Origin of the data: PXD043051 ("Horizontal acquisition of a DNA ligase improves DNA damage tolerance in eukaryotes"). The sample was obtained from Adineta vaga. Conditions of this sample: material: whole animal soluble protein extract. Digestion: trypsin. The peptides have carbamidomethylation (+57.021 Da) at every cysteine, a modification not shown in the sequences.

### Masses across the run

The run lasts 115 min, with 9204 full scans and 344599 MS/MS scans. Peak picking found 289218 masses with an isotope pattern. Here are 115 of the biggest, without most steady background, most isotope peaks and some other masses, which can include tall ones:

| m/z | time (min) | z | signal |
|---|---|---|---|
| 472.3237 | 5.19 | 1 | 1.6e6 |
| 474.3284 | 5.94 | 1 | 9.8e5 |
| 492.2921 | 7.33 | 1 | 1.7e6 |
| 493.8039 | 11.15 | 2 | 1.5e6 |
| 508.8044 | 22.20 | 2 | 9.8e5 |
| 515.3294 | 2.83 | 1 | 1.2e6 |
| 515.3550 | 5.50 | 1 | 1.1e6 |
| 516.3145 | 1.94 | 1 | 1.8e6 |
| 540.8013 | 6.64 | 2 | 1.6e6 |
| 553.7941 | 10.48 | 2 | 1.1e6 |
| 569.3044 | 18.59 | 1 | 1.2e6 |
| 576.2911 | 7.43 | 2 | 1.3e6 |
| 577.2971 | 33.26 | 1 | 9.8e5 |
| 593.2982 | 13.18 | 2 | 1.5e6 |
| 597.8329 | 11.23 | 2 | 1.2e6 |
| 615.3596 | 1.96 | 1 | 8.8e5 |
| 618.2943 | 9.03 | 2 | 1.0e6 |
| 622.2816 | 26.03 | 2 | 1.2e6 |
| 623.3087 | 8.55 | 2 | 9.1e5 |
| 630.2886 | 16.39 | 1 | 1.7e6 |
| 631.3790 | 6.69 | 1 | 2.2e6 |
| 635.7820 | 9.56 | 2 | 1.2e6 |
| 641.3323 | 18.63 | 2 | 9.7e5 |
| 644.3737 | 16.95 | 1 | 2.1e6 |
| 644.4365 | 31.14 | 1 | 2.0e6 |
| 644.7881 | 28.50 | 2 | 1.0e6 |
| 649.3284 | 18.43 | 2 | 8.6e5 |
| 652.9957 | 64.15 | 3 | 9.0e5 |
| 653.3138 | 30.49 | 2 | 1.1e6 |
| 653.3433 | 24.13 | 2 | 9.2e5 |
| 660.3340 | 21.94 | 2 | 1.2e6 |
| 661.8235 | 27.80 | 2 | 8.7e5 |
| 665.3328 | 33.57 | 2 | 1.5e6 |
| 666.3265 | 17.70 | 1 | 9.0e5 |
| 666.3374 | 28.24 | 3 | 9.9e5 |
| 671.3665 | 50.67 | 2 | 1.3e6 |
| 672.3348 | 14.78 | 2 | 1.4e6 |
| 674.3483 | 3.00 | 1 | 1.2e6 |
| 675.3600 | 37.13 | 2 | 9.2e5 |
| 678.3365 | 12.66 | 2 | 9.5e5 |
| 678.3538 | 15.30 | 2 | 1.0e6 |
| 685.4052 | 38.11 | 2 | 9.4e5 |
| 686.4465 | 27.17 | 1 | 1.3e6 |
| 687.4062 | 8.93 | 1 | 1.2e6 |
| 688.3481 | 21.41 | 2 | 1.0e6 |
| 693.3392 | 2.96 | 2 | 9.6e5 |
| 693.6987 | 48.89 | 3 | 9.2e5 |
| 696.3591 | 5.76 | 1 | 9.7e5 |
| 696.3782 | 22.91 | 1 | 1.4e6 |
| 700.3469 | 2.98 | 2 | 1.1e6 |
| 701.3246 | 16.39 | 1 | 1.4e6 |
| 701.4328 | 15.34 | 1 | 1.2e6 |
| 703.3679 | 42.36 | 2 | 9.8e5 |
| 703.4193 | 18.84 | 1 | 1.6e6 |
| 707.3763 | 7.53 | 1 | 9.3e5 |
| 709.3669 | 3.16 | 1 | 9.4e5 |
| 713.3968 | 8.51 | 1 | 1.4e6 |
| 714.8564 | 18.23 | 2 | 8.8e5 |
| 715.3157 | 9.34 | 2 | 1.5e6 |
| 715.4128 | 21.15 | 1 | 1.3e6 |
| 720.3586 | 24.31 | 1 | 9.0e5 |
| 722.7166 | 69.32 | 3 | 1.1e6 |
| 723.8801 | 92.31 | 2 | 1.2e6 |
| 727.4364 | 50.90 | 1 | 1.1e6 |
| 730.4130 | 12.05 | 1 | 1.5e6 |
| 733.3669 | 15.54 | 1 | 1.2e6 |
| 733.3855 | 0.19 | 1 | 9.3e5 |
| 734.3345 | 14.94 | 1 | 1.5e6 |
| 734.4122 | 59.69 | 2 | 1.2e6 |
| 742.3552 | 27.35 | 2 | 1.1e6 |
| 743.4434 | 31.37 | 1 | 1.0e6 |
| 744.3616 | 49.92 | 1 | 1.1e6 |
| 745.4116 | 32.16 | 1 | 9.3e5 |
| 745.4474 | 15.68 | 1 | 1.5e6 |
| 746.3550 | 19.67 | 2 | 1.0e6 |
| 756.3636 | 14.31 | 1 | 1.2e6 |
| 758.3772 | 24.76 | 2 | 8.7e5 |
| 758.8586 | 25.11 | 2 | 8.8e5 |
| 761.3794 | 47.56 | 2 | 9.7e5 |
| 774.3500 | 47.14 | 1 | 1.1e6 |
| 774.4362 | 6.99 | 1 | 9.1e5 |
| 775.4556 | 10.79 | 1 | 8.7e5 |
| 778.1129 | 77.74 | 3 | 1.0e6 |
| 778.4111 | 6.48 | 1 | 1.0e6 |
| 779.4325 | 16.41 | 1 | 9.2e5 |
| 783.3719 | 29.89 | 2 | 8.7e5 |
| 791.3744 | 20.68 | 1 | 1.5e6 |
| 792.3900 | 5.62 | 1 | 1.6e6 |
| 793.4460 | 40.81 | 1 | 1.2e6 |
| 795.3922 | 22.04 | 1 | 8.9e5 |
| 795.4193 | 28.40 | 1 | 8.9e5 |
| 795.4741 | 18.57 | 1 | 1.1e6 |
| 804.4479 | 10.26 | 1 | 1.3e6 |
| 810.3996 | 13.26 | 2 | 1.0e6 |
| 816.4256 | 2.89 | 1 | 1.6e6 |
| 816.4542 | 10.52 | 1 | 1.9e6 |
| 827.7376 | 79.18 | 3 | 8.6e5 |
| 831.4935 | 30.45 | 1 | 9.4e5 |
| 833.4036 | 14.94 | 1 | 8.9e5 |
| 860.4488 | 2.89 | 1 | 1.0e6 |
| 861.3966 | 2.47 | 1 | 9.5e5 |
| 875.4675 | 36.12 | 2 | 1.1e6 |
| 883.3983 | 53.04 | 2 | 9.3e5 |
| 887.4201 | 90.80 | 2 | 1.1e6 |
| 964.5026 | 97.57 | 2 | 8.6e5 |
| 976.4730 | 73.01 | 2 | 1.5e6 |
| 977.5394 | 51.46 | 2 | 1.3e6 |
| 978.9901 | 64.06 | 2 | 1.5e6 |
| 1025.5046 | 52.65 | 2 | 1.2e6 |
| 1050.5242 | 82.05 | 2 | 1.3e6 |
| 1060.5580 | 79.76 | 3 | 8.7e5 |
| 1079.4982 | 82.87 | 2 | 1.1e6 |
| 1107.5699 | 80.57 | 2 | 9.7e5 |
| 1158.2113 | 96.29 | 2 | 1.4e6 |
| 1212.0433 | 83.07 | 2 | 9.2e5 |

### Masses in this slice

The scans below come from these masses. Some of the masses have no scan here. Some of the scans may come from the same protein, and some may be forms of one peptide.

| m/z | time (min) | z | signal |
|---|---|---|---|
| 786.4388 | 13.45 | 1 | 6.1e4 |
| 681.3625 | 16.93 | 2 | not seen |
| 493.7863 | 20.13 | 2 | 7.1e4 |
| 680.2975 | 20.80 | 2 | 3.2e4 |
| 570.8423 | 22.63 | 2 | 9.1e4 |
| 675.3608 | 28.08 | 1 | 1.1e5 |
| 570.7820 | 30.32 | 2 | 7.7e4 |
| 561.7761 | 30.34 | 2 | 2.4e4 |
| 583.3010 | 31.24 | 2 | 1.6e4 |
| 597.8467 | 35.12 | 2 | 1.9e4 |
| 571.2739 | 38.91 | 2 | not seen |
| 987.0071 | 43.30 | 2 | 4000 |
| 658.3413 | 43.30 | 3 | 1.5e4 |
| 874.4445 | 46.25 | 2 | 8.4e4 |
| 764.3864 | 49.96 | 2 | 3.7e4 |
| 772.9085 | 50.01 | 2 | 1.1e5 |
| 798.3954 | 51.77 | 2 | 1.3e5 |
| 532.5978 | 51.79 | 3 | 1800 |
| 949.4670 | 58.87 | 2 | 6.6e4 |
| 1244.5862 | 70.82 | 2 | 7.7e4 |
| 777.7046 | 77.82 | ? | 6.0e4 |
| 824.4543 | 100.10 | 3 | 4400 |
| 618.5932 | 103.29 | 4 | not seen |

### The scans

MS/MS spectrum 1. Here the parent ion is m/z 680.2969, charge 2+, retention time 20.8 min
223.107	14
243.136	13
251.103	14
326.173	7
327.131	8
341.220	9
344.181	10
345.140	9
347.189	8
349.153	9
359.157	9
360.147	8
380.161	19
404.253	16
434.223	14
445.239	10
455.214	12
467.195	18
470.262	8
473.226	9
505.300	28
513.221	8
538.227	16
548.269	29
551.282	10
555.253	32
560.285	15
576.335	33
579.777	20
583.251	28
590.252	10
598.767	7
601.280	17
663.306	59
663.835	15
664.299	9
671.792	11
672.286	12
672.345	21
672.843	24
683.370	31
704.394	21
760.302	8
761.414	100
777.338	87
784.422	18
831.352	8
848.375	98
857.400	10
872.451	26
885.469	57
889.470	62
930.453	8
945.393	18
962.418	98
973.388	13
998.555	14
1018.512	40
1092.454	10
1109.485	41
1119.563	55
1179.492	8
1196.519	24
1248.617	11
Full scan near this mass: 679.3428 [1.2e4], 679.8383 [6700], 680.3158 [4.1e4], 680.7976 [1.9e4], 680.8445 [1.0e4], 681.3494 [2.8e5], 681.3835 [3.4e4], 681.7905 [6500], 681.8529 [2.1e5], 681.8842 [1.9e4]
Leading candidate: YSFNANDNSAEK (near certain, 99%)
Protein: Vitellogenin domain-containing protein (XAT740_LOCUS3252, A0A813TAS0, Adineta ricciae)
Peak assignments:
y9: 962.418
y8: 848.375
y7: 777.338
y10: 1109.485
a5: 555.253
y5: 548.269
b5: 583.251
y11: 1196.519
b3-H2O: 380.161
y9-NH3: 945.393
b2: 251.103
y4: 434.223
a2: 223.107
y10-NH3: 1092.454
y11-NH3++: 590.252
internal SFN: 349.153
y8-NH3: 831.352
y3: 347.189
y11-NH3: 1179.492
y11++: 598.767

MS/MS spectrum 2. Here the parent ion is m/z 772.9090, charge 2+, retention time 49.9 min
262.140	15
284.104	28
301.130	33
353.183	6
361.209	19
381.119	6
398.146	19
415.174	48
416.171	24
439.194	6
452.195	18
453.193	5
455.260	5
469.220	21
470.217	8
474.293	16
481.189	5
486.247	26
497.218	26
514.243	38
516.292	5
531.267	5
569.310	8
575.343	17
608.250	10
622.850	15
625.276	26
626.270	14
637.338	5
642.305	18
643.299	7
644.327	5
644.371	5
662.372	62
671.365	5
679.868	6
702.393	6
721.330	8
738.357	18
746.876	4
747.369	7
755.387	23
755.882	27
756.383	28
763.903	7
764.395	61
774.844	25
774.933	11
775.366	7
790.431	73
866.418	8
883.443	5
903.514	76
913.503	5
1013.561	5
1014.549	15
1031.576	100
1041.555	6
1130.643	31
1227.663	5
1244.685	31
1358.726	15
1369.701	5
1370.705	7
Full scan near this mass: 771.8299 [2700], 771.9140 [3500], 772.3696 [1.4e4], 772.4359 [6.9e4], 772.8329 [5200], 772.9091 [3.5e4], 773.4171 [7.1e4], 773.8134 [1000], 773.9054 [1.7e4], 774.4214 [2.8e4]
Leading candidate: WNNLNLQSTLVDK (near certain, 99%)
Protein: Vitellogenin domain-containing protein (XAT740_LOCUS3252, A0A813TAS0, Adineta ricciae)
Peak assignments:
y8: 903.514
y7: 790.431
y6: 662.372
p-NH3++: 764.395
b3: 415.174
b2: 301.130
y11: 1244.685
y10: 1130.643
b2-NH3: 284.104
b5-NH3: 625.276
b6: 755.387
y3: 361.209
b3-NH3: 398.146
b6-NH3: 738.357
b5: 642.305
y5: 575.343
y4: 474.293
y11++: 622.850
y2: 262.140
y12: 1358.726
b7-NH3: 866.418
p-H2O++: 763.903
y12++: 679.868
y11-NH3: 1227.663
b7: 883.443
internal NLNL: 455.260

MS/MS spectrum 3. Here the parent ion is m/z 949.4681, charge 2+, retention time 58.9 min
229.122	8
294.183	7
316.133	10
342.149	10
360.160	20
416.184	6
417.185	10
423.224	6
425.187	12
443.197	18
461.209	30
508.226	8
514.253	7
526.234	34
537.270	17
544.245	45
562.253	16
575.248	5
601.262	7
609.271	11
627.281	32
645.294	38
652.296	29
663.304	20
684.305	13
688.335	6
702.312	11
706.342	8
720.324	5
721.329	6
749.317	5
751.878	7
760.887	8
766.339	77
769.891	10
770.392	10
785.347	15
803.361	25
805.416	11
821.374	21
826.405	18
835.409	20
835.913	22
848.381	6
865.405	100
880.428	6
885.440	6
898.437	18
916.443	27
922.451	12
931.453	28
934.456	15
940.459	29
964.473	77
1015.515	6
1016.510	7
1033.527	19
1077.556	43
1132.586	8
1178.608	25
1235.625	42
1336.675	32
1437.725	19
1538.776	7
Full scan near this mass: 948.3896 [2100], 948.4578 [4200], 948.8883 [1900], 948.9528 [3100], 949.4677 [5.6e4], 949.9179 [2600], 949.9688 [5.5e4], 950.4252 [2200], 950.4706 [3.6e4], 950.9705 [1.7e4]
Leading candidate: none found

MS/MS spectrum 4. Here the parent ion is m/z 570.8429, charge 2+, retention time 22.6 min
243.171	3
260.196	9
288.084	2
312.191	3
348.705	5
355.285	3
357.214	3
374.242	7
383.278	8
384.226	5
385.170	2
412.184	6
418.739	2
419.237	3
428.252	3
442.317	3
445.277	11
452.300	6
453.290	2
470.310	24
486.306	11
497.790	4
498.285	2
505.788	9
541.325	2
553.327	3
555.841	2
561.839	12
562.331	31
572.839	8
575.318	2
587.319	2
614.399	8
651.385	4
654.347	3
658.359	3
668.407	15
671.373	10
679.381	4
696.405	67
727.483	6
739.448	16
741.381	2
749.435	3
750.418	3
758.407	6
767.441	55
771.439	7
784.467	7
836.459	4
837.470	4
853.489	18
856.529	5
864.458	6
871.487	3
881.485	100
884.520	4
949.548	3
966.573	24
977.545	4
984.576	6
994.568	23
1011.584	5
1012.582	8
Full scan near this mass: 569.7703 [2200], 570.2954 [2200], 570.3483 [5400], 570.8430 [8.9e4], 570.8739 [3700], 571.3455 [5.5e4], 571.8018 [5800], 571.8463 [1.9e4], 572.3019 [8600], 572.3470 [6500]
Leading candidate: RLISPEANIK (toss-up, 50%) / RLISPEANLK (toss-up, 50%)
Leucine and isoleucine cannot be told apart here.
Protein: Vitellogenin domain-containing protein (XAT740_LOCUS3252, A0A813TAS0, Adineta ricciae)
Peak assignments, assuming the first:
b8: 881.485
b6: 696.405
b7: 767.441
p-NH3++: 562.331
y9-H2O: 966.573
b4: 470.310
b9: 994.568
y8-H2O: 853.489
a7: 739.448
a6: 668.407
p-H2O++: 561.839
y4: 445.277
y6: 671.373
y2: 260.196
b3: 383.278
y3: 374.242
internal PEAN: 412.184
b8-NH3: 864.458
y7: 758.407
y9: 984.576
b4-H2O: 452.300
b7++: 384.226
b6++: 348.705
b9-NH3: 977.545
b6-NH3: 679.381
b9++: 497.790
y3-NH3: 357.214
y8: 871.487
a3: 355.285
y4-NH3: 428.252
y6-NH3: 654.347
a4: 442.317
b7-H2O: 749.435
y2-NH3: 243.171
b7-NH3: 750.418
y7-NH3: 741.381
internal SPEA: 385.170

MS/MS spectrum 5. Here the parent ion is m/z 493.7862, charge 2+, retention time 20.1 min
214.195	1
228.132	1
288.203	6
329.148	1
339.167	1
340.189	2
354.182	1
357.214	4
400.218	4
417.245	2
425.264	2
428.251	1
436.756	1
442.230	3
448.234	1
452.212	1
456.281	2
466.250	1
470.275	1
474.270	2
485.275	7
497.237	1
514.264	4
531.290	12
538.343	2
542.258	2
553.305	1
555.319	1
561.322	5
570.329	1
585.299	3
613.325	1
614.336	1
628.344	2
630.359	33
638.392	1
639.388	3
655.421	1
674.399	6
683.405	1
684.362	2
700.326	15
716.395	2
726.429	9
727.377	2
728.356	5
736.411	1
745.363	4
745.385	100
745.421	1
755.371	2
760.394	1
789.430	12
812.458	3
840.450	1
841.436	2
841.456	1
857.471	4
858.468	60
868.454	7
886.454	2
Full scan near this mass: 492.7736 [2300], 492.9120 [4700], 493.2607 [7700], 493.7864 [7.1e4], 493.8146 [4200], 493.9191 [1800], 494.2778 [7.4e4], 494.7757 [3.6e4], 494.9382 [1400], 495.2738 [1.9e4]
Leading candidate: KIDVNLER (near certain, 99%)
Protein: Vitellogenin domain-containing protein (XAT740_LOCUS3252, A0A813TAS0, Adineta ricciae)
Peak assignments:
y6: 745.385
y7: 858.468
y5: 630.359
y4: 531.290
p-NH3++: 485.275
y6-NH3: 728.356
b3: 357.214
y3-NH3: 400.218
y4-NH3: 514.264
internal IDVN: 442.230
b7: 812.458
b3-NH3: 340.189
y6-H2O: 727.377
y3: 417.245
y7-NH3: 841.436
b4: 456.281
internal DVN: 329.148
b6: 683.405
y5-NH3: 613.325
b5: 570.329
a2: 214.195
b5-NH3: 553.305
y7-H2O: 840.450

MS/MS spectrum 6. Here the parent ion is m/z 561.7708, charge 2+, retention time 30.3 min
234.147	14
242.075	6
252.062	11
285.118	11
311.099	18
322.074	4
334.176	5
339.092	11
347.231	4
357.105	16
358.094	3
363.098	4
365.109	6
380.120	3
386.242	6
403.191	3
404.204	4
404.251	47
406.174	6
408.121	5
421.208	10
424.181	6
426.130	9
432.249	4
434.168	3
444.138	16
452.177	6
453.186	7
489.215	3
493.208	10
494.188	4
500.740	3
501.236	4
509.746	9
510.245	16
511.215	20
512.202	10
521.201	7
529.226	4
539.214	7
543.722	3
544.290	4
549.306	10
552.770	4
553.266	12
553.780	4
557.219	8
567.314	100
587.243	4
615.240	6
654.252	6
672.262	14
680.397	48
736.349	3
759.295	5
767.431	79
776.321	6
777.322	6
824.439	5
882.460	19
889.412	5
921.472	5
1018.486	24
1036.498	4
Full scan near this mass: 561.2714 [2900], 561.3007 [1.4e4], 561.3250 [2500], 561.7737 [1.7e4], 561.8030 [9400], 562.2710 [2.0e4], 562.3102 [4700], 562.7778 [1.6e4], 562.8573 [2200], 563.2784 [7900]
Leading candidate: S[-18.0106]NGDSLYGLSK (likely, 75%) / SNGD[-18.0106]SLYGLSK (long shot, 5%)
The peaks do not settle the modification site.
Protein: Vitellogenin domain-containing protein (XAT740_LOCUS3252, A0A813TAS0, Adineta ricciae)
Peak assignments, assuming the first:
y5: 567.314
y7: 767.431
y6: 680.397
y4: 404.251
y8: 882.460
y2: 234.147
p-NH3++: 553.266
b4-NH3: 339.092
internal SLYG: 421.208
y5-H2O: 549.306
b5-NH3: 426.130
b6-NH3: 539.214
y4-H2O: 386.242
b8: 776.321
b8-NH3: 759.295
b9: 889.412
internal LYG: 334.176
y9-H2O: 921.472
p-H2O++: 552.770
y10-NH3: 1036.498
y3: 347.231

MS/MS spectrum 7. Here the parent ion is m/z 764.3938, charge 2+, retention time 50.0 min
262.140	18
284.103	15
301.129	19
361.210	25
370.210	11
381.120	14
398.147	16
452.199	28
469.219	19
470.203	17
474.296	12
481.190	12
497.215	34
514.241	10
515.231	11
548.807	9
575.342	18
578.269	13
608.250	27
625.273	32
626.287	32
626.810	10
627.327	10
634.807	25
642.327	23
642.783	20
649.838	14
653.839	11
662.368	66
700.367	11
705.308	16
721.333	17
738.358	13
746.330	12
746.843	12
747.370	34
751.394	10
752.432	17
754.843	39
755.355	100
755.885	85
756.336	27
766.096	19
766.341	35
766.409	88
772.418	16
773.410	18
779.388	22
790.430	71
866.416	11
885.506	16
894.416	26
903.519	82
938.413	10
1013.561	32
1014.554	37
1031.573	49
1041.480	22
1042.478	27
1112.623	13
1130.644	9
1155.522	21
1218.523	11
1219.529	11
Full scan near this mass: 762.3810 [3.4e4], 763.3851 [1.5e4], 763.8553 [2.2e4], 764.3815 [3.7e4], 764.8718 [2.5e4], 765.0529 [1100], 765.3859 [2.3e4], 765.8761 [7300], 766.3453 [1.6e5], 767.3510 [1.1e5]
Against scan 2, this peptide measures about 17.03 Da lighter. Shared peaks include that scan's y2, y3, y4, y5, y6, y7, y8 and y10. Shifted by that mass: scan 2's b3 to 398.147, b5 to 625.273, b6 to 738.358, b7 to 866.416.
Leading candidate: WNN[-17.0265]LNLQSTLVDK (likely, 70%)
Protein: Vitellogenin domain-containing protein (XAT740_LOCUS3252, A0A813TAS0, Adineta ricciae), if the peptide is right
Peak assignments:
p-NH3++: 755.885
y8: 903.519
y7: 790.430
y6: 662.368
b5: 625.273
b5-NH3: 608.250
y3: 361.210
b2: 301.129
y2: 262.140
y5: 575.342
y7-NH3: 773.410
b6-NH3: 721.333
y7-H2O: 772.418
b3: 398.147
y8-H2O: 885.506
b2-NH3: 284.103
b3-NH3: 381.120
y10-H2O: 1112.623
b6: 738.358
y4: 474.296
b7: 866.416
y10: 1130.644

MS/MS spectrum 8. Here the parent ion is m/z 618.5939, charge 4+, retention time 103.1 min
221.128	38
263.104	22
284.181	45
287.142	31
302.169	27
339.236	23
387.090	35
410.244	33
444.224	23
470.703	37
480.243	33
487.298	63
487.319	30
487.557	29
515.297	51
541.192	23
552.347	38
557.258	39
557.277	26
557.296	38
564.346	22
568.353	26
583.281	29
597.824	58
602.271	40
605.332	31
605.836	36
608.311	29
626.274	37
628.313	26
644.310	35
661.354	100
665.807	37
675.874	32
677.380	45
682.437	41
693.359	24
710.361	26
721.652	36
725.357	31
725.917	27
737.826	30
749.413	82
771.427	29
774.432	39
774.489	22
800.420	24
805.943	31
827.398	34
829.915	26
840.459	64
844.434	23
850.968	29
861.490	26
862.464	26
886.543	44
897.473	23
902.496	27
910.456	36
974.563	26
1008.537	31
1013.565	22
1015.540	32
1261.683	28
Leading candidate: KPLVELAFDSHIFLSLSQALDK (very likely, 90%)
Protein: Vitellogenin domain-containing protein (XAT740_LOCUS3252, A0A813TAS0, Adineta ricciae)
Peak assignments:
y6: 661.354
b13++: 749.413
b15-H2O++: 840.459
b5++: 284.181
y12-H2O++: 677.380
y7: 774.432
y5-NH3: 557.296
b12++: 675.874
b14++: 805.943
y18-H2O++: 1008.537
y9: 974.563
b3: 339.236
y8-NH3: 844.434
b9: 1013.565

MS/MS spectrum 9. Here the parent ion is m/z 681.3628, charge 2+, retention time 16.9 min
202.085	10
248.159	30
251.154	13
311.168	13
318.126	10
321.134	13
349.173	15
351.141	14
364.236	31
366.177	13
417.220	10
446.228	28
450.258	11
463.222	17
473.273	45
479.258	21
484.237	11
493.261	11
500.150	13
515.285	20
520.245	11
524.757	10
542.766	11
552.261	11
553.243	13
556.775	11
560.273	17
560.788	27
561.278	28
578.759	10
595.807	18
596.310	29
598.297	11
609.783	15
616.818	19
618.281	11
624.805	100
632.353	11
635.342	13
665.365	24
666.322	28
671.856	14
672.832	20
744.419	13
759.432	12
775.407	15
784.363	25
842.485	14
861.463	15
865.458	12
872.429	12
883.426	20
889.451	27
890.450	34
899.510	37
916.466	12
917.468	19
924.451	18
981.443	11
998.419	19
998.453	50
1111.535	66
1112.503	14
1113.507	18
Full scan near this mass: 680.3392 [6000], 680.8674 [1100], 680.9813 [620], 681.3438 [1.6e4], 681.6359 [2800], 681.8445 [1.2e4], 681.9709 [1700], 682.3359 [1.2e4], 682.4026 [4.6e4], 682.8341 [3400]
Leading candidate: IGYEGVRNPQTK (near certain, 99%)
Protein: Vitellogenin domain-containing protein (XAT740_LOCUS3252, A0A813TAS0, Adineta ricciae)
Peak assignments:
y4: 473.273
y8: 899.510
y2: 248.159
y10++: 596.310
b8: 889.451
b4: 463.222
a8: 861.463
b7: 775.407
y7: 842.485
b8-NH3: 872.429
b5: 520.245
y8++: 450.258
Likely interfering peptide: IHIDVSHNPSDK [z=2] - y3 349.173, b3 364.236, y4 446.228, b4 479.258, b6 665.365, y7 784.363, y8 883.426, b8 916.466, y9 998.453, y10 1111.535

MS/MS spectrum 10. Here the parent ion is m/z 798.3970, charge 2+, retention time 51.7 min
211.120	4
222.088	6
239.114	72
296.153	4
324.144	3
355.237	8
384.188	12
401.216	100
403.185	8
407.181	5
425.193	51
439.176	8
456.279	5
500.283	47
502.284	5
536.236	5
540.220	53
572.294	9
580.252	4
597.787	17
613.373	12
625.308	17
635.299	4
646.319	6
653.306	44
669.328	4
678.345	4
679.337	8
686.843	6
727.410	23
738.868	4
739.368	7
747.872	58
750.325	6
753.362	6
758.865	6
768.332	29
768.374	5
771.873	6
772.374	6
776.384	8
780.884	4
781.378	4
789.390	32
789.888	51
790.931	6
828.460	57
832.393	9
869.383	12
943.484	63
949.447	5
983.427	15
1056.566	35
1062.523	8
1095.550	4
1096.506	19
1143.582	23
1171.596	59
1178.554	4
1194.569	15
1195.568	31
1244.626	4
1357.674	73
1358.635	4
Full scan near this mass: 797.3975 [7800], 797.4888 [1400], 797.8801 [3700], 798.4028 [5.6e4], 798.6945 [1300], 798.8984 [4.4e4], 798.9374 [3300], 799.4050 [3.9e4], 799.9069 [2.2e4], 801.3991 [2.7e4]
Leading candidate: THWDIDTNLVPER (near certain, 99%)
Protein: Vitellogenin domain-containing protein (XAT740_LOCUS3252, A0A813TAS0, Adineta ricciae)
Peak assignments:
y3: 401.216
y11: 1357.674
b2: 239.114
y8: 943.484
y10: 1171.596
y12++: 747.872
y7: 828.460
b4: 540.220
p-NH3++: 789.888
b3: 425.193
y4: 500.283
b5: 653.306
y9: 1056.566
p-H2O++: 789.390
b10: 1195.568
b6: 768.332
y6: 727.410
b9: 1096.506
a5: 625.308
b8: 983.427
y5: 613.373
y3-NH3: 384.188
b7: 869.383
internal HWD: 439.176
y11++: 679.337
b6-H2O: 750.325
b3-H2O: 407.181
internal HW-CO: 296.153
b5-H2O: 635.299
y12-H2O++: 738.868
a2: 211.120
b10-NH3: 1178.554
internal HW: 324.144

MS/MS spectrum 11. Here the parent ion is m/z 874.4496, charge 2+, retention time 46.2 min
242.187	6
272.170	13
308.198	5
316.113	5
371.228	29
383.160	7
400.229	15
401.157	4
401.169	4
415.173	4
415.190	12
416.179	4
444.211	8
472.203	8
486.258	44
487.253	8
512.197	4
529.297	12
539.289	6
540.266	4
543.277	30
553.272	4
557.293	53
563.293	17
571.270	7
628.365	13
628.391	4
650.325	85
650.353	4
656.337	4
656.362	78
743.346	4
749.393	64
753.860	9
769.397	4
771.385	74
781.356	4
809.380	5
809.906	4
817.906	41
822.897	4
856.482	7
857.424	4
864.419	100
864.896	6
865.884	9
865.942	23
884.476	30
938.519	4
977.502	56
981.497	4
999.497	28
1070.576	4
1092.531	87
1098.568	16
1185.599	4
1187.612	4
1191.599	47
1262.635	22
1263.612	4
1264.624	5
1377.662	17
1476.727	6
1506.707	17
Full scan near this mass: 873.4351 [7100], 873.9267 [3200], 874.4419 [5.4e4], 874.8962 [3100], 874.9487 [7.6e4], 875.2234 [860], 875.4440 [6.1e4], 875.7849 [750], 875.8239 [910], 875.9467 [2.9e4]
Leading candidate: not identified

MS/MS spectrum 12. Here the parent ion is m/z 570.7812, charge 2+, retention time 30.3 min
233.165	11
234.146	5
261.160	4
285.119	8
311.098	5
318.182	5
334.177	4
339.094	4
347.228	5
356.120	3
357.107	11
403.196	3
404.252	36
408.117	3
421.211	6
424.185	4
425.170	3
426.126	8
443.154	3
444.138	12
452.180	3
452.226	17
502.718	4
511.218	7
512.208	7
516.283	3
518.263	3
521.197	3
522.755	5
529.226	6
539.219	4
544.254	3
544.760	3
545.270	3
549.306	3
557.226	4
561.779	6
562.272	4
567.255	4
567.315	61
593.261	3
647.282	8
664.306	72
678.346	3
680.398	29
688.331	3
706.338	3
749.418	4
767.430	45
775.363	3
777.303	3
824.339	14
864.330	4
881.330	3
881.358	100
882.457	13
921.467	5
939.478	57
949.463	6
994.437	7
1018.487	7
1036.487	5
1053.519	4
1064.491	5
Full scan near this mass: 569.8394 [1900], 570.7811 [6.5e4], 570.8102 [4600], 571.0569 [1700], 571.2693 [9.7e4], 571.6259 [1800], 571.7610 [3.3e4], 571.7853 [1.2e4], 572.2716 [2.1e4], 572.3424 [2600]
Leading candidate: SNGDSLYGLSK (near certain, 99%)
Protein: Vitellogenin domain-containing protein (XAT740_LOCUS3252, A0A813TAS0, Adineta ricciae)
Peak assignments:
y5: 567.315
y9: 939.478
y7: 767.430
y4: 404.252
y6: 680.398
y8: 882.457
b5-NH3: 444.138
b4-NH3: 357.107
b10: 994.437
p-H2O++: 561.779
internal SLYG: 421.211
y9-H2O: 921.467
y2: 234.146
y3: 347.228
y10-NH3: 1036.487
y10: 1053.519
p-NH3++: 562.272
b6-NH3: 557.226
y7-H2O: 749.418
internal LYG: 334.177
b4-H2O: 356.120
b5-H2O: 443.154
b8-NH3: 777.303
y5-H2O: 549.306
y10-H2O++: 518.263

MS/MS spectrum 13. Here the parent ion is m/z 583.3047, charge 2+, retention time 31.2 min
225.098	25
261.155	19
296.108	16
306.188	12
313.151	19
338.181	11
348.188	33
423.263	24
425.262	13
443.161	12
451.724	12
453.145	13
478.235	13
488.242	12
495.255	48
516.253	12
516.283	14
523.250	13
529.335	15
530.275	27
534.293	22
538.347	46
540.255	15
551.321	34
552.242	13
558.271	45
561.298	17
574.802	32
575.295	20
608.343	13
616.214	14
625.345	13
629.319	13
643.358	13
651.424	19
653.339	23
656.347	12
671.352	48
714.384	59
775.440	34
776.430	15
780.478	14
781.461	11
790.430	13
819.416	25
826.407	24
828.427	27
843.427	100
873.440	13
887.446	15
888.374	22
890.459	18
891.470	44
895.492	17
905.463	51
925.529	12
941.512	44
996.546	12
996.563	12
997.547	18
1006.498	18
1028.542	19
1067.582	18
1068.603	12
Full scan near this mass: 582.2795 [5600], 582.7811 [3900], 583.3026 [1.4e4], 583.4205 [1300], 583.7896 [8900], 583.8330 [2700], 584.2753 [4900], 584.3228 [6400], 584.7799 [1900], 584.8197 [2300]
Leading candidate: HSIGYIFSNK (near certain, 99%)
Protein: Vitellogenin domain-containing protein (XAT740_LOCUS3252, A0A813TAS0, Adineta ricciae)
Peak assignments:
b8: 905.463
y4: 495.255
b6: 671.352
b5: 558.271
y8: 941.512
y3: 348.188
a5: 530.275
y7: 828.427
b2: 225.098
b6-H2O: 653.339
y2: 261.155
y9: 1028.542
b8-H2O: 887.446
b5-H2O: 540.255
a6: 643.358
y5: 608.343
y4-NH3: 478.235
b3: 338.181

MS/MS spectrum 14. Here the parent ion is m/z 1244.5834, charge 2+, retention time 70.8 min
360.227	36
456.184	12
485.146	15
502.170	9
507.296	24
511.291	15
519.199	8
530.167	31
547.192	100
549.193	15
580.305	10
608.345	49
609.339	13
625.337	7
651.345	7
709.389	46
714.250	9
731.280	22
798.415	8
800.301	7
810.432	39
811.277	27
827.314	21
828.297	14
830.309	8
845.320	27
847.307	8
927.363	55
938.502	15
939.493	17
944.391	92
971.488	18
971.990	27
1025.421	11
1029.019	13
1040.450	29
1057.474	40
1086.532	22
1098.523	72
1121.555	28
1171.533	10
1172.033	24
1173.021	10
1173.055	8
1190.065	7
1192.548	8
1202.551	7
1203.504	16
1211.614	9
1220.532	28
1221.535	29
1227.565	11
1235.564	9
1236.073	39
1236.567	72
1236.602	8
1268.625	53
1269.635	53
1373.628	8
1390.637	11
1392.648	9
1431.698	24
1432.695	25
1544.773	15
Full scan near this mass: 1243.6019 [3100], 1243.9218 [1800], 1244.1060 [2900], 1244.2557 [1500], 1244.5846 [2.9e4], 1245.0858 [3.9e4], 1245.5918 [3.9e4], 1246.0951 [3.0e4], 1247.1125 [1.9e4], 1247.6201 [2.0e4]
Leading candidate: SCANNPSNVLYGVCQTTTFNIK (very likely, 90%)
Protein: Vitellogenin domain-containing protein (XAT740_LOCUS3252, A0A813TAS0, Adineta ricciae)
Peak assignments:
b5: 547.192
b9: 944.391
p-NH3++ isotope: 1236.567
b9-NH3: 927.363
y11 isotope: 1269.635
y11: 1268.625
b10: 1057.474
p-NH3++: 1236.073
b5-NH3: 530.167
b11 isotope: 1221.535
b10-NH3: 1040.450
b11: 1220.532
y17++ isotope: 971.990
b8: 845.320
y12 isotope: 1432.695
y12: 1431.698
b7: 731.280
b8-H2O: 827.314
y17++: 971.488
b11-NH3: 1203.504
internal PSNVL: 511.291
y13: 1544.773
b8-NH3: 828.297
b7-NH3: 714.250
y10: 1211.614
p-H2O++: 1235.564
y21-NH3++: 1192.548
a5: 519.199

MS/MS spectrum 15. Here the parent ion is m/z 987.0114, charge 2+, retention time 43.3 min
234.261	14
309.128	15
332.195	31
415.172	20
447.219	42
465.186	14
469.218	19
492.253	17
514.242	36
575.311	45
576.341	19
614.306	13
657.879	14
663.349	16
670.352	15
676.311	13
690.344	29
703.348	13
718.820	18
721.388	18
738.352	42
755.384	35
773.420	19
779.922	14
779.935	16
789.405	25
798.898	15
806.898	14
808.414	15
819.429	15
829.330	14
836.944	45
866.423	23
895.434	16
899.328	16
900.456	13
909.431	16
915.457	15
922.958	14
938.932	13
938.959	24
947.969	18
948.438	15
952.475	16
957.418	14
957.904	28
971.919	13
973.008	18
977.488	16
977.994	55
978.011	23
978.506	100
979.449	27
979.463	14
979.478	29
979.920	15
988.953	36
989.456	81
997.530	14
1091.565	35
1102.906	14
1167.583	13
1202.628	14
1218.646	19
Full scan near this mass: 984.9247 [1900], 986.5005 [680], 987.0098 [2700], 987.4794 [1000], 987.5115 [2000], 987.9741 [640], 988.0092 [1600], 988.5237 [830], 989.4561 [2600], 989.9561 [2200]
Against scan 2, this peptide measures about 428.20 Da heavier. Recurring here: that scan's b3 and b6. Moved by the same mass, divided by the ion's charge: that scan's y2 to 690.344 (y6 here), y3 to 789.405 (y7 here), y7 to 1218.646 (y11 here), y11++ to 836.944 (y15++ here).
Leading candidate: WNNLNLQSTLVDKN[+0.9840]GQK (very likely, 95%)
Protein: Vitellogenin domain-containing protein (XAT740_LOCUS3252, A0A813TAS0, Adineta ricciae)
Peak assignments:
p-NH3++: 978.506
y5: 575.311
y15++: 836.944
b6-NH3: 738.352
y4: 447.219
b6: 755.384
y3: 332.195
y6: 690.344
y7: 789.405
b7-NH3: 866.423
p-H2O++: 978.011
b3: 415.172
y11: 1218.646
b8-H2O: 952.475
y14++: 779.922
b10-NH3: 1167.583

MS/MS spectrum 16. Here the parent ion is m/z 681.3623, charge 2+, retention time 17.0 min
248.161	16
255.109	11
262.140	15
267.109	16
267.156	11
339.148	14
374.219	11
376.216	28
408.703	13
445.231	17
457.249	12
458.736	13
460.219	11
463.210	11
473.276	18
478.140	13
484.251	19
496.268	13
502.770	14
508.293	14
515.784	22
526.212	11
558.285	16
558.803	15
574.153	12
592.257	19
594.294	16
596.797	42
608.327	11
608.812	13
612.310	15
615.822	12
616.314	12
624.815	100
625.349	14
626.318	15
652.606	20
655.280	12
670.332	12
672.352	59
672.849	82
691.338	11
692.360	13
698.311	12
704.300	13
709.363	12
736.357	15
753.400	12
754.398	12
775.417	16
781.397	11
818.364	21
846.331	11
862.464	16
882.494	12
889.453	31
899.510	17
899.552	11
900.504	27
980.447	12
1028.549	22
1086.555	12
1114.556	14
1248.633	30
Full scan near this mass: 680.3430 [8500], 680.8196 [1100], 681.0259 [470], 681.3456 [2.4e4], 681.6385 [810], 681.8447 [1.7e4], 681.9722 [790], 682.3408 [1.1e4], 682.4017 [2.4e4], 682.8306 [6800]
Same precursor as scan 9 and at about the same time. Shared peaks include scan 9's b4, b7, b8, y2, y4 and y8.
Leading candidate: IGYEGVRNPQTK (near certain, 99%)
Protein: Vitellogenin domain-containing protein (XAT740_LOCUS3252, A0A813TAS0, Adineta ricciae)
Peak assignments:
y11++: 624.815
p-NH3++: 672.849
p-H2O++: 672.352
b8: 889.453
y11: 1248.633
y3: 376.216
y9: 1028.549
y4: 473.276
y8: 899.510
b8++: 445.231
b7: 775.417
y2: 248.161
b10: 1114.556
y11-NH3++: 616.314
y11-H2O++: 615.822
y8-NH3: 882.494
b4: 463.210

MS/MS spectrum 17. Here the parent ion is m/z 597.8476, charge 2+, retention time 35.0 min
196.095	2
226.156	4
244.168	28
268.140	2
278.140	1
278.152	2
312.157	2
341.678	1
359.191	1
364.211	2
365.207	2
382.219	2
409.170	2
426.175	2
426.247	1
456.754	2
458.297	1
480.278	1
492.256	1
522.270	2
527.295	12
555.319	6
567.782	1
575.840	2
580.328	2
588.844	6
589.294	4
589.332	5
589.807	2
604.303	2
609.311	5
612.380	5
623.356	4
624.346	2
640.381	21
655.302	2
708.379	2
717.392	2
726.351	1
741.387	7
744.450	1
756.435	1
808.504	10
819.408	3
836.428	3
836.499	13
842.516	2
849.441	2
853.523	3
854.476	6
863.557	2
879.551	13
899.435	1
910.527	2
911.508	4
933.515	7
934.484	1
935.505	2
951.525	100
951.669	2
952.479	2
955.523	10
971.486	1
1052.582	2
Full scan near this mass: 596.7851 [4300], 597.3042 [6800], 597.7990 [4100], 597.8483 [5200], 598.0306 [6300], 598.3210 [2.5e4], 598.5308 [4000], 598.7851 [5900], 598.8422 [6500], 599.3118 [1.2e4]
Leading candidate: QRLELPVDPK (very likely, 95%)
Protein: Vitellogenin domain-containing protein (XAT740_LOCUS3252, A0A813TAS0, Adineta ricciae)
Peak assignments:
b8: 951.525
y2: 244.168
b5: 640.381
b7: 836.499
b4: 527.295
a7: 808.504
b8-H2O: 933.515
p-H2O++: 588.844
y5: 555.319
p-NH3++: 589.332
a5: 612.380
b5-NH3: 623.356
y2-H2O: 226.156
b2-NH3: 268.140
internal PVD: 312.157
y8: 910.527
y3: 359.191

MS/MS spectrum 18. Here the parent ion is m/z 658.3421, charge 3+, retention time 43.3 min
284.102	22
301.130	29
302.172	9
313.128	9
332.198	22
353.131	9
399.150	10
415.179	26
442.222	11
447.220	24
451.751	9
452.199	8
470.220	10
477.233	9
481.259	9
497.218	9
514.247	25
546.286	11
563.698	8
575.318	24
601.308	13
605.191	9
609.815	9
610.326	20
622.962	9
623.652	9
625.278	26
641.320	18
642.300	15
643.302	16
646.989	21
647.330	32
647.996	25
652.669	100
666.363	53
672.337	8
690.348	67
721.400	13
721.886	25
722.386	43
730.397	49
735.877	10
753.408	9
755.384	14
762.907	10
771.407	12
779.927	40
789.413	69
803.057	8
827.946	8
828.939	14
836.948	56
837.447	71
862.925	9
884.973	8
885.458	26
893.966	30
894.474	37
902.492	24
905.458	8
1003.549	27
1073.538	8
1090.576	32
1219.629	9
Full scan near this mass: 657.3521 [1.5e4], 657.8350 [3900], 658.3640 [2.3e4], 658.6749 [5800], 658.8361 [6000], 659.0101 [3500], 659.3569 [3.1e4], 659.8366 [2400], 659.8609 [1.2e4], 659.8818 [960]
The same neutral mass as scan 15, at another charge and at about the same time. Shared peaks include scan 15's b6, y3, y4, y5, y6, y7, y14++ and y15++.
Leading candidate: WNNLNLQSTLVDKN[+0.9840]GQK (very likely, 95%)
Protein: Vitellogenin domain-containing protein (XAT740_LOCUS3252, A0A813TAS0, Adineta ricciae)
Peak assignments:
p-NH3+++: 652.669
y15++ isotope: 837.447
y7: 789.413
y6: 690.348
y15++: 836.948
y12++: 666.363
y14++: 779.927
y16++ isotope: 894.474
y10: 1090.576
y16++: 893.966
b2: 301.130
y9: 1003.549
b3: 415.179
b5-NH3: 625.278
y4: 447.220
y5: 575.318
y8: 902.492
b2-NH3: 284.102
y3: 332.198
b5: 642.300
b6: 755.384
y11-NH3++: 601.308
y7-H2O: 771.407
y8++: 451.751
y11++: 609.815
internal STL: 302.172
y16-H2O++: 884.973
y15-H2O++: 827.946
y6-H2O: 672.337
y10-NH3: 1073.538

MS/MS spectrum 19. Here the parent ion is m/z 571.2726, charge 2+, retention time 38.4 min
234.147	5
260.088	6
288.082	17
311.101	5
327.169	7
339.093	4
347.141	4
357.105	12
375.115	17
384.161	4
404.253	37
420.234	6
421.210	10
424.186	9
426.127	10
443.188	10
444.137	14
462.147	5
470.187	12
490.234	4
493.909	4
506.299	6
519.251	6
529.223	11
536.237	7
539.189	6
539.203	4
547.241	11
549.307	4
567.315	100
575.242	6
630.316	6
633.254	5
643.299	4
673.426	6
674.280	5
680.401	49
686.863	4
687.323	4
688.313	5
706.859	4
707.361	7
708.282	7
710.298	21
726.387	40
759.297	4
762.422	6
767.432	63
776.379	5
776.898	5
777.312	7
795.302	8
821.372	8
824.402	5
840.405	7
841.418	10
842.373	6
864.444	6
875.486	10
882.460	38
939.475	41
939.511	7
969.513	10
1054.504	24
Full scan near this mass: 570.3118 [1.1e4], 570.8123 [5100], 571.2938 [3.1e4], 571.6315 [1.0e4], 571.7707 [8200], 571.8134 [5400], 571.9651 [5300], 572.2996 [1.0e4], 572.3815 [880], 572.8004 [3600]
Compared with scan 12, the neutral mass is about 0.98 Da heavier. The peaks in common include that scan's y2, y4, y5, y6, y7, y8 and y9. Moved by the same mass: that scan's y10 to 1054.504.
Leading candidate: SN[+0.9840]GDSLYGLSK (near certain, 99%)
Protein: Vitellogenin domain-containing protein (XAT740_LOCUS3252, A0A813TAS0, Adineta ricciae)
Peak assignments:
y5: 567.315
y7: 767.432
y6: 680.401
y9: 939.475
y8: 882.460
y4: 404.253
y10: 1054.504
b4: 375.115
internal N[+0.9840]GD: 288.082
b5-H2O: 444.137
b4-H2O: 357.105
a6: 547.241
internal SLYG: 421.210
b8: 795.302
b8-H2O: 777.312
y8-H2O: 864.444
b3: 260.088
y10-NH3++: 519.251
b6: 575.242
b5: 462.147
y2: 234.147
y5-H2O: 549.307

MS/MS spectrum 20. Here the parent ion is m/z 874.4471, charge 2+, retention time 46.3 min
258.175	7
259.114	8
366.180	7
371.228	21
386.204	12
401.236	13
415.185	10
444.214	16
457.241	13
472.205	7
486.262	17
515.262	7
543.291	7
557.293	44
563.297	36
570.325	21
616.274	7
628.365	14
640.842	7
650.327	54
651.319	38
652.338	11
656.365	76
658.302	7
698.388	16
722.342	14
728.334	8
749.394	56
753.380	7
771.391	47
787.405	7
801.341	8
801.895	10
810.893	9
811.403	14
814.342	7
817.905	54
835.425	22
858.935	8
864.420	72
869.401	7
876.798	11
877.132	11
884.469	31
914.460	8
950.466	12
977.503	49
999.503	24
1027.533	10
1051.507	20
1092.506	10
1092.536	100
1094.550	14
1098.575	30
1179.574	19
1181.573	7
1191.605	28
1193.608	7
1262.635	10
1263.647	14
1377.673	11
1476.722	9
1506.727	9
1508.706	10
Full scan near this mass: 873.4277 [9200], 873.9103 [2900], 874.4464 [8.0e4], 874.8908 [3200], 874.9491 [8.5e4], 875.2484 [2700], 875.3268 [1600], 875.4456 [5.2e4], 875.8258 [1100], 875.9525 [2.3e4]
Leading candidate: LKEDAVDLDVSFQP[+15.9949]R (toss-up, 50%)
Protein: Vitellogenin domain-containing protein (XAT740_LOCUS3252, A0A813TAS0, Adineta ricciae), if the peptide is right
Peak assignments:
y9: 1092.536
b6: 656.365
y7: 864.420
y6: 749.394
y5: 650.327
y14++: 817.905
y8: 977.503
b7: 771.391
b5: 557.293
y4: 563.297
b8: 884.469
b10: 1098.575
y10: 1191.605
b9: 999.503
b3: 371.228
b4: 486.262
b13-NH3++: 722.342
a6: 628.365
y11 isotope: 1263.647
b7++: 386.204
y12: 1377.673
y11: 1262.635
internal EDAV: 415.185
y13: 1506.727
b14++: 787.405
b7-H2O: 753.380

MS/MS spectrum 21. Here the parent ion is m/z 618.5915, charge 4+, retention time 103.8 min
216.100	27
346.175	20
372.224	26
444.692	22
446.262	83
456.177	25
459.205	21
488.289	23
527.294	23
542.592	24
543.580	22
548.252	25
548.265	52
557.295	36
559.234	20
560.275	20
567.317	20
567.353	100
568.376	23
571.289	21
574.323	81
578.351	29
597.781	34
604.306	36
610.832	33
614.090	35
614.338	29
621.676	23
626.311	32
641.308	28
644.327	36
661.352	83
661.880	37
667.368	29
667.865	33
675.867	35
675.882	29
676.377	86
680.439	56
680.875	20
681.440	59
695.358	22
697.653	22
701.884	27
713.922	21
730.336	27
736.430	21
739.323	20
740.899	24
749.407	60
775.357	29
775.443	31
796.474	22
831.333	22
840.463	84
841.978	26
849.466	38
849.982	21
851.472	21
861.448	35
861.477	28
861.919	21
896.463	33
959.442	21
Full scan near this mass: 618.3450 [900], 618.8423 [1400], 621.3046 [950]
Same precursor as scan 8. Recurring here: scan 8's b12++, b13++ and y6.
Leading candidate: KPLVELAFDSHIFLSLSQALDK (very likely, 90%)
Protein: Vitellogenin domain-containing protein (XAT740_LOCUS3252, A0A813TAS0, Adineta ricciae)
Peak assignments:
b5: 567.353
b15-H2O++: 840.463
y6: 661.352
y4: 446.262
y5: 574.323
b13++: 749.407
b6: 680.439
b15++: 849.466
y5-NH3: 557.295
y6-NH3: 644.327
b12++: 675.867
p-H2O++++: 614.090
y16++: 896.463
b12-NH3++ isotope: 667.865
p-NH3++++: 614.338
b12-NH3++: 667.368
y8: 861.477
internal SQ: 216.100
b13-NH3++: 740.899

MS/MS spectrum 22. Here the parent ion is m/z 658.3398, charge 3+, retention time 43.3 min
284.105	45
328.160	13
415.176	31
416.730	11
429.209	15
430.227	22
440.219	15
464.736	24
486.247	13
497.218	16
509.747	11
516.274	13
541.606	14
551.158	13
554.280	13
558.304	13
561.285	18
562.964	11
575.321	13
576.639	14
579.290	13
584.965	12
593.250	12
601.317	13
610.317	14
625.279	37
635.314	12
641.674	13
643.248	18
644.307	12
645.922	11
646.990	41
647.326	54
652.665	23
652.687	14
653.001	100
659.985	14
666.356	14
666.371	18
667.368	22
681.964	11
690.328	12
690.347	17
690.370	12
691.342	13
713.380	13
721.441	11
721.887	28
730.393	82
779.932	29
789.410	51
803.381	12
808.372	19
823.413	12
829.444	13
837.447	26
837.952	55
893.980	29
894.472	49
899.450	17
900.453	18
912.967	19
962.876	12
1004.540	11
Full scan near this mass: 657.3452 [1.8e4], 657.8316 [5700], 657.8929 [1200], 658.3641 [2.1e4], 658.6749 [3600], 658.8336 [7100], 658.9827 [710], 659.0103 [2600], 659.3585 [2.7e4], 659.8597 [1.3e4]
Same precursor as scan 18 and at about the same time. The peaks in common include that scan's b3, y5, y6, y7, y12++, y14++ and y16++.
Leading candidate: WNNLNLQSTLVDKN[+0.9840]GQK (toss-up, 55%)
Protein: Vitellogenin domain-containing protein (XAT740_LOCUS3252, A0A813TAS0, Adineta ricciae), if the peptide is right
Peak assignments:
y7: 789.410
b2-NH3: 284.105
b5-NH3: 625.279
b3: 415.176
y14++: 779.932
y16++: 893.980
p-NH3+++: 652.665
y12++: 666.371
y6: 690.347
y11-NH3++: 601.317
y15+++: 558.304
y5: 575.321

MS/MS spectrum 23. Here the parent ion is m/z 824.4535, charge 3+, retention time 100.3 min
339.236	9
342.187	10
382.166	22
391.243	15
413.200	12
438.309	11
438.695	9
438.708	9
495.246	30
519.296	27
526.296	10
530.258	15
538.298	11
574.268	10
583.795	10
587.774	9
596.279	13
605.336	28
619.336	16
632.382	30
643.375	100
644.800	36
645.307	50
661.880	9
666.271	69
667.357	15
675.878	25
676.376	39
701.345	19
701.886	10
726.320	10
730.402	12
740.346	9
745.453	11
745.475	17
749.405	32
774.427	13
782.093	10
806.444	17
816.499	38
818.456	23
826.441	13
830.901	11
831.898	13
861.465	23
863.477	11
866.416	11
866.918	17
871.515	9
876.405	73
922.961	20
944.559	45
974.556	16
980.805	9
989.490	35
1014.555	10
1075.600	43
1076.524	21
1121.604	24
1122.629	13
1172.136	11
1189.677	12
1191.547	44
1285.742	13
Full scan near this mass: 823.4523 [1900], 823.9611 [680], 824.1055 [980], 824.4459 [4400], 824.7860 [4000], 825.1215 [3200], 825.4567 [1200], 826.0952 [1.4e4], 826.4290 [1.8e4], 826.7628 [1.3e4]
Same neutral mass as scan 21, at another charge, but 3 min earlier. The peaks in common include that scan's b12++, b13++ and y8.
Leading candidate: KPLVELAFDSHIFLSLSQALDK (very likely, 90%)
Protein: Vitellogenin domain-containing protein (XAT740_LOCUS3252, A0A813TAS0, Adineta ricciae)
Peak assignments:
b12++ isotope: 676.376
b13++: 749.405
b12++: 675.878
y10: 1121.604
p-H2O+++: 818.456
y8: 861.465
y9: 974.556
b11++: 619.336
b12-NH3++: 667.357
y7: 774.427
b4: 438.309
y21++: 1172.136
b3: 339.236

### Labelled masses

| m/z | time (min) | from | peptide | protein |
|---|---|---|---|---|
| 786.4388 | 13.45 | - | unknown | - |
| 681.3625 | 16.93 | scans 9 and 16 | IGYEGVRNPQTK | Vitellogenin domain-containing protein (A0A813TAS0) |
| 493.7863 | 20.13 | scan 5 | KIDVNLER | Vitellogenin domain-containing protein (A0A813TAS0) |
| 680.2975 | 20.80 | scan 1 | YSFNANDNSAEK | Vitellogenin domain-containing protein (A0A813TAS0) |
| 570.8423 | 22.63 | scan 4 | RLISPEANIK (I or L uncertain) | Vitellogenin domain-containing protein (A0A813TAS0) |
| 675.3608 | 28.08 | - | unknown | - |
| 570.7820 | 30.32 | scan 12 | SNGDSLYGLSK | Vitellogenin domain-containing protein (A0A813TAS0) |
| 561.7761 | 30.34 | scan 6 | S[-18.0106]NGDSLYGLSK (site uncertain) | Vitellogenin domain-containing protein (A0A813TAS0) |
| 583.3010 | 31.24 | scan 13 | HSIGYIFSNK | Vitellogenin domain-containing protein (A0A813TAS0) |
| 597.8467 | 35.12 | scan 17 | QRLELPVDPK | Vitellogenin domain-containing protein (A0A813TAS0) |
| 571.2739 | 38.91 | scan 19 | SN[+0.9840]GDSLYGLSK | Vitellogenin domain-containing protein (A0A813TAS0) |
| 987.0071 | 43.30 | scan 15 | WNNLNLQSTLVDKN[+0.9840]GQK | Vitellogenin domain-containing protein (A0A813TAS0) |
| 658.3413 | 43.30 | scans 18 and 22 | WNNLNLQSTLVDKN[+0.9840]GQK | Vitellogenin domain-containing protein (A0A813TAS0) |
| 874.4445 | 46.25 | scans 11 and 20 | LKEDAVDLDVSFQP[+15.9949]R (uncertain) | Vitellogenin domain-containing protein (A0A813TAS0), if the peptide is right |
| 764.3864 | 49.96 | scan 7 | WNN[-17.0265]LNLQSTLVDK (uncertain) | Vitellogenin domain-containing protein (A0A813TAS0), if the peptide is right |
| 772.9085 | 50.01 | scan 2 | WNNLNLQSTLVDK | Vitellogenin domain-containing protein (A0A813TAS0) |
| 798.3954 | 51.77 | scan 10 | THWDIDTNLVPER | Vitellogenin domain-containing protein (A0A813TAS0) |
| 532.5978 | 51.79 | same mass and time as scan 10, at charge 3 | THWDIDTNLVPER | Vitellogenin domain-containing protein (A0A813TAS0) |
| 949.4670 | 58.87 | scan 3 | unknown | - |
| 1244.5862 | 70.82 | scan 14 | SCANNPSNVLYGVCQTTTFNIK | Vitellogenin domain-containing protein (A0A813TAS0) |
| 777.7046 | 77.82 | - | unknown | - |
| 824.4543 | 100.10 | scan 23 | KPLVELAFDSHIFLSLSQALDK | Vitellogenin domain-containing protein (A0A813TAS0) |
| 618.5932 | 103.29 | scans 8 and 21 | KPLVELAFDSHIFLSLSQALDK | Vitellogenin domain-containing protein (A0A813TAS0) |

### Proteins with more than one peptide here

- Scans 1, 2, 4, 5, 6, 8, 9, 10, 12, 13, 14, 15, 16, 17, 18, 19, 21 and 23: 12 peptides of Vitellogenin domain-containing protein (XAT740_LOCUS3252, A0A813TAS0, Adineta ricciae). These scans cover residues 1302-1311, 1452-1464, 1627-1637, 1662-1671, 1977-1993, 2016-2023, 2037-2058, 2069-2078, 2168-2179, 2229-2240 and 2356-2377 of its 3015 residues. Scans 7, 20 and 22 may belong here too.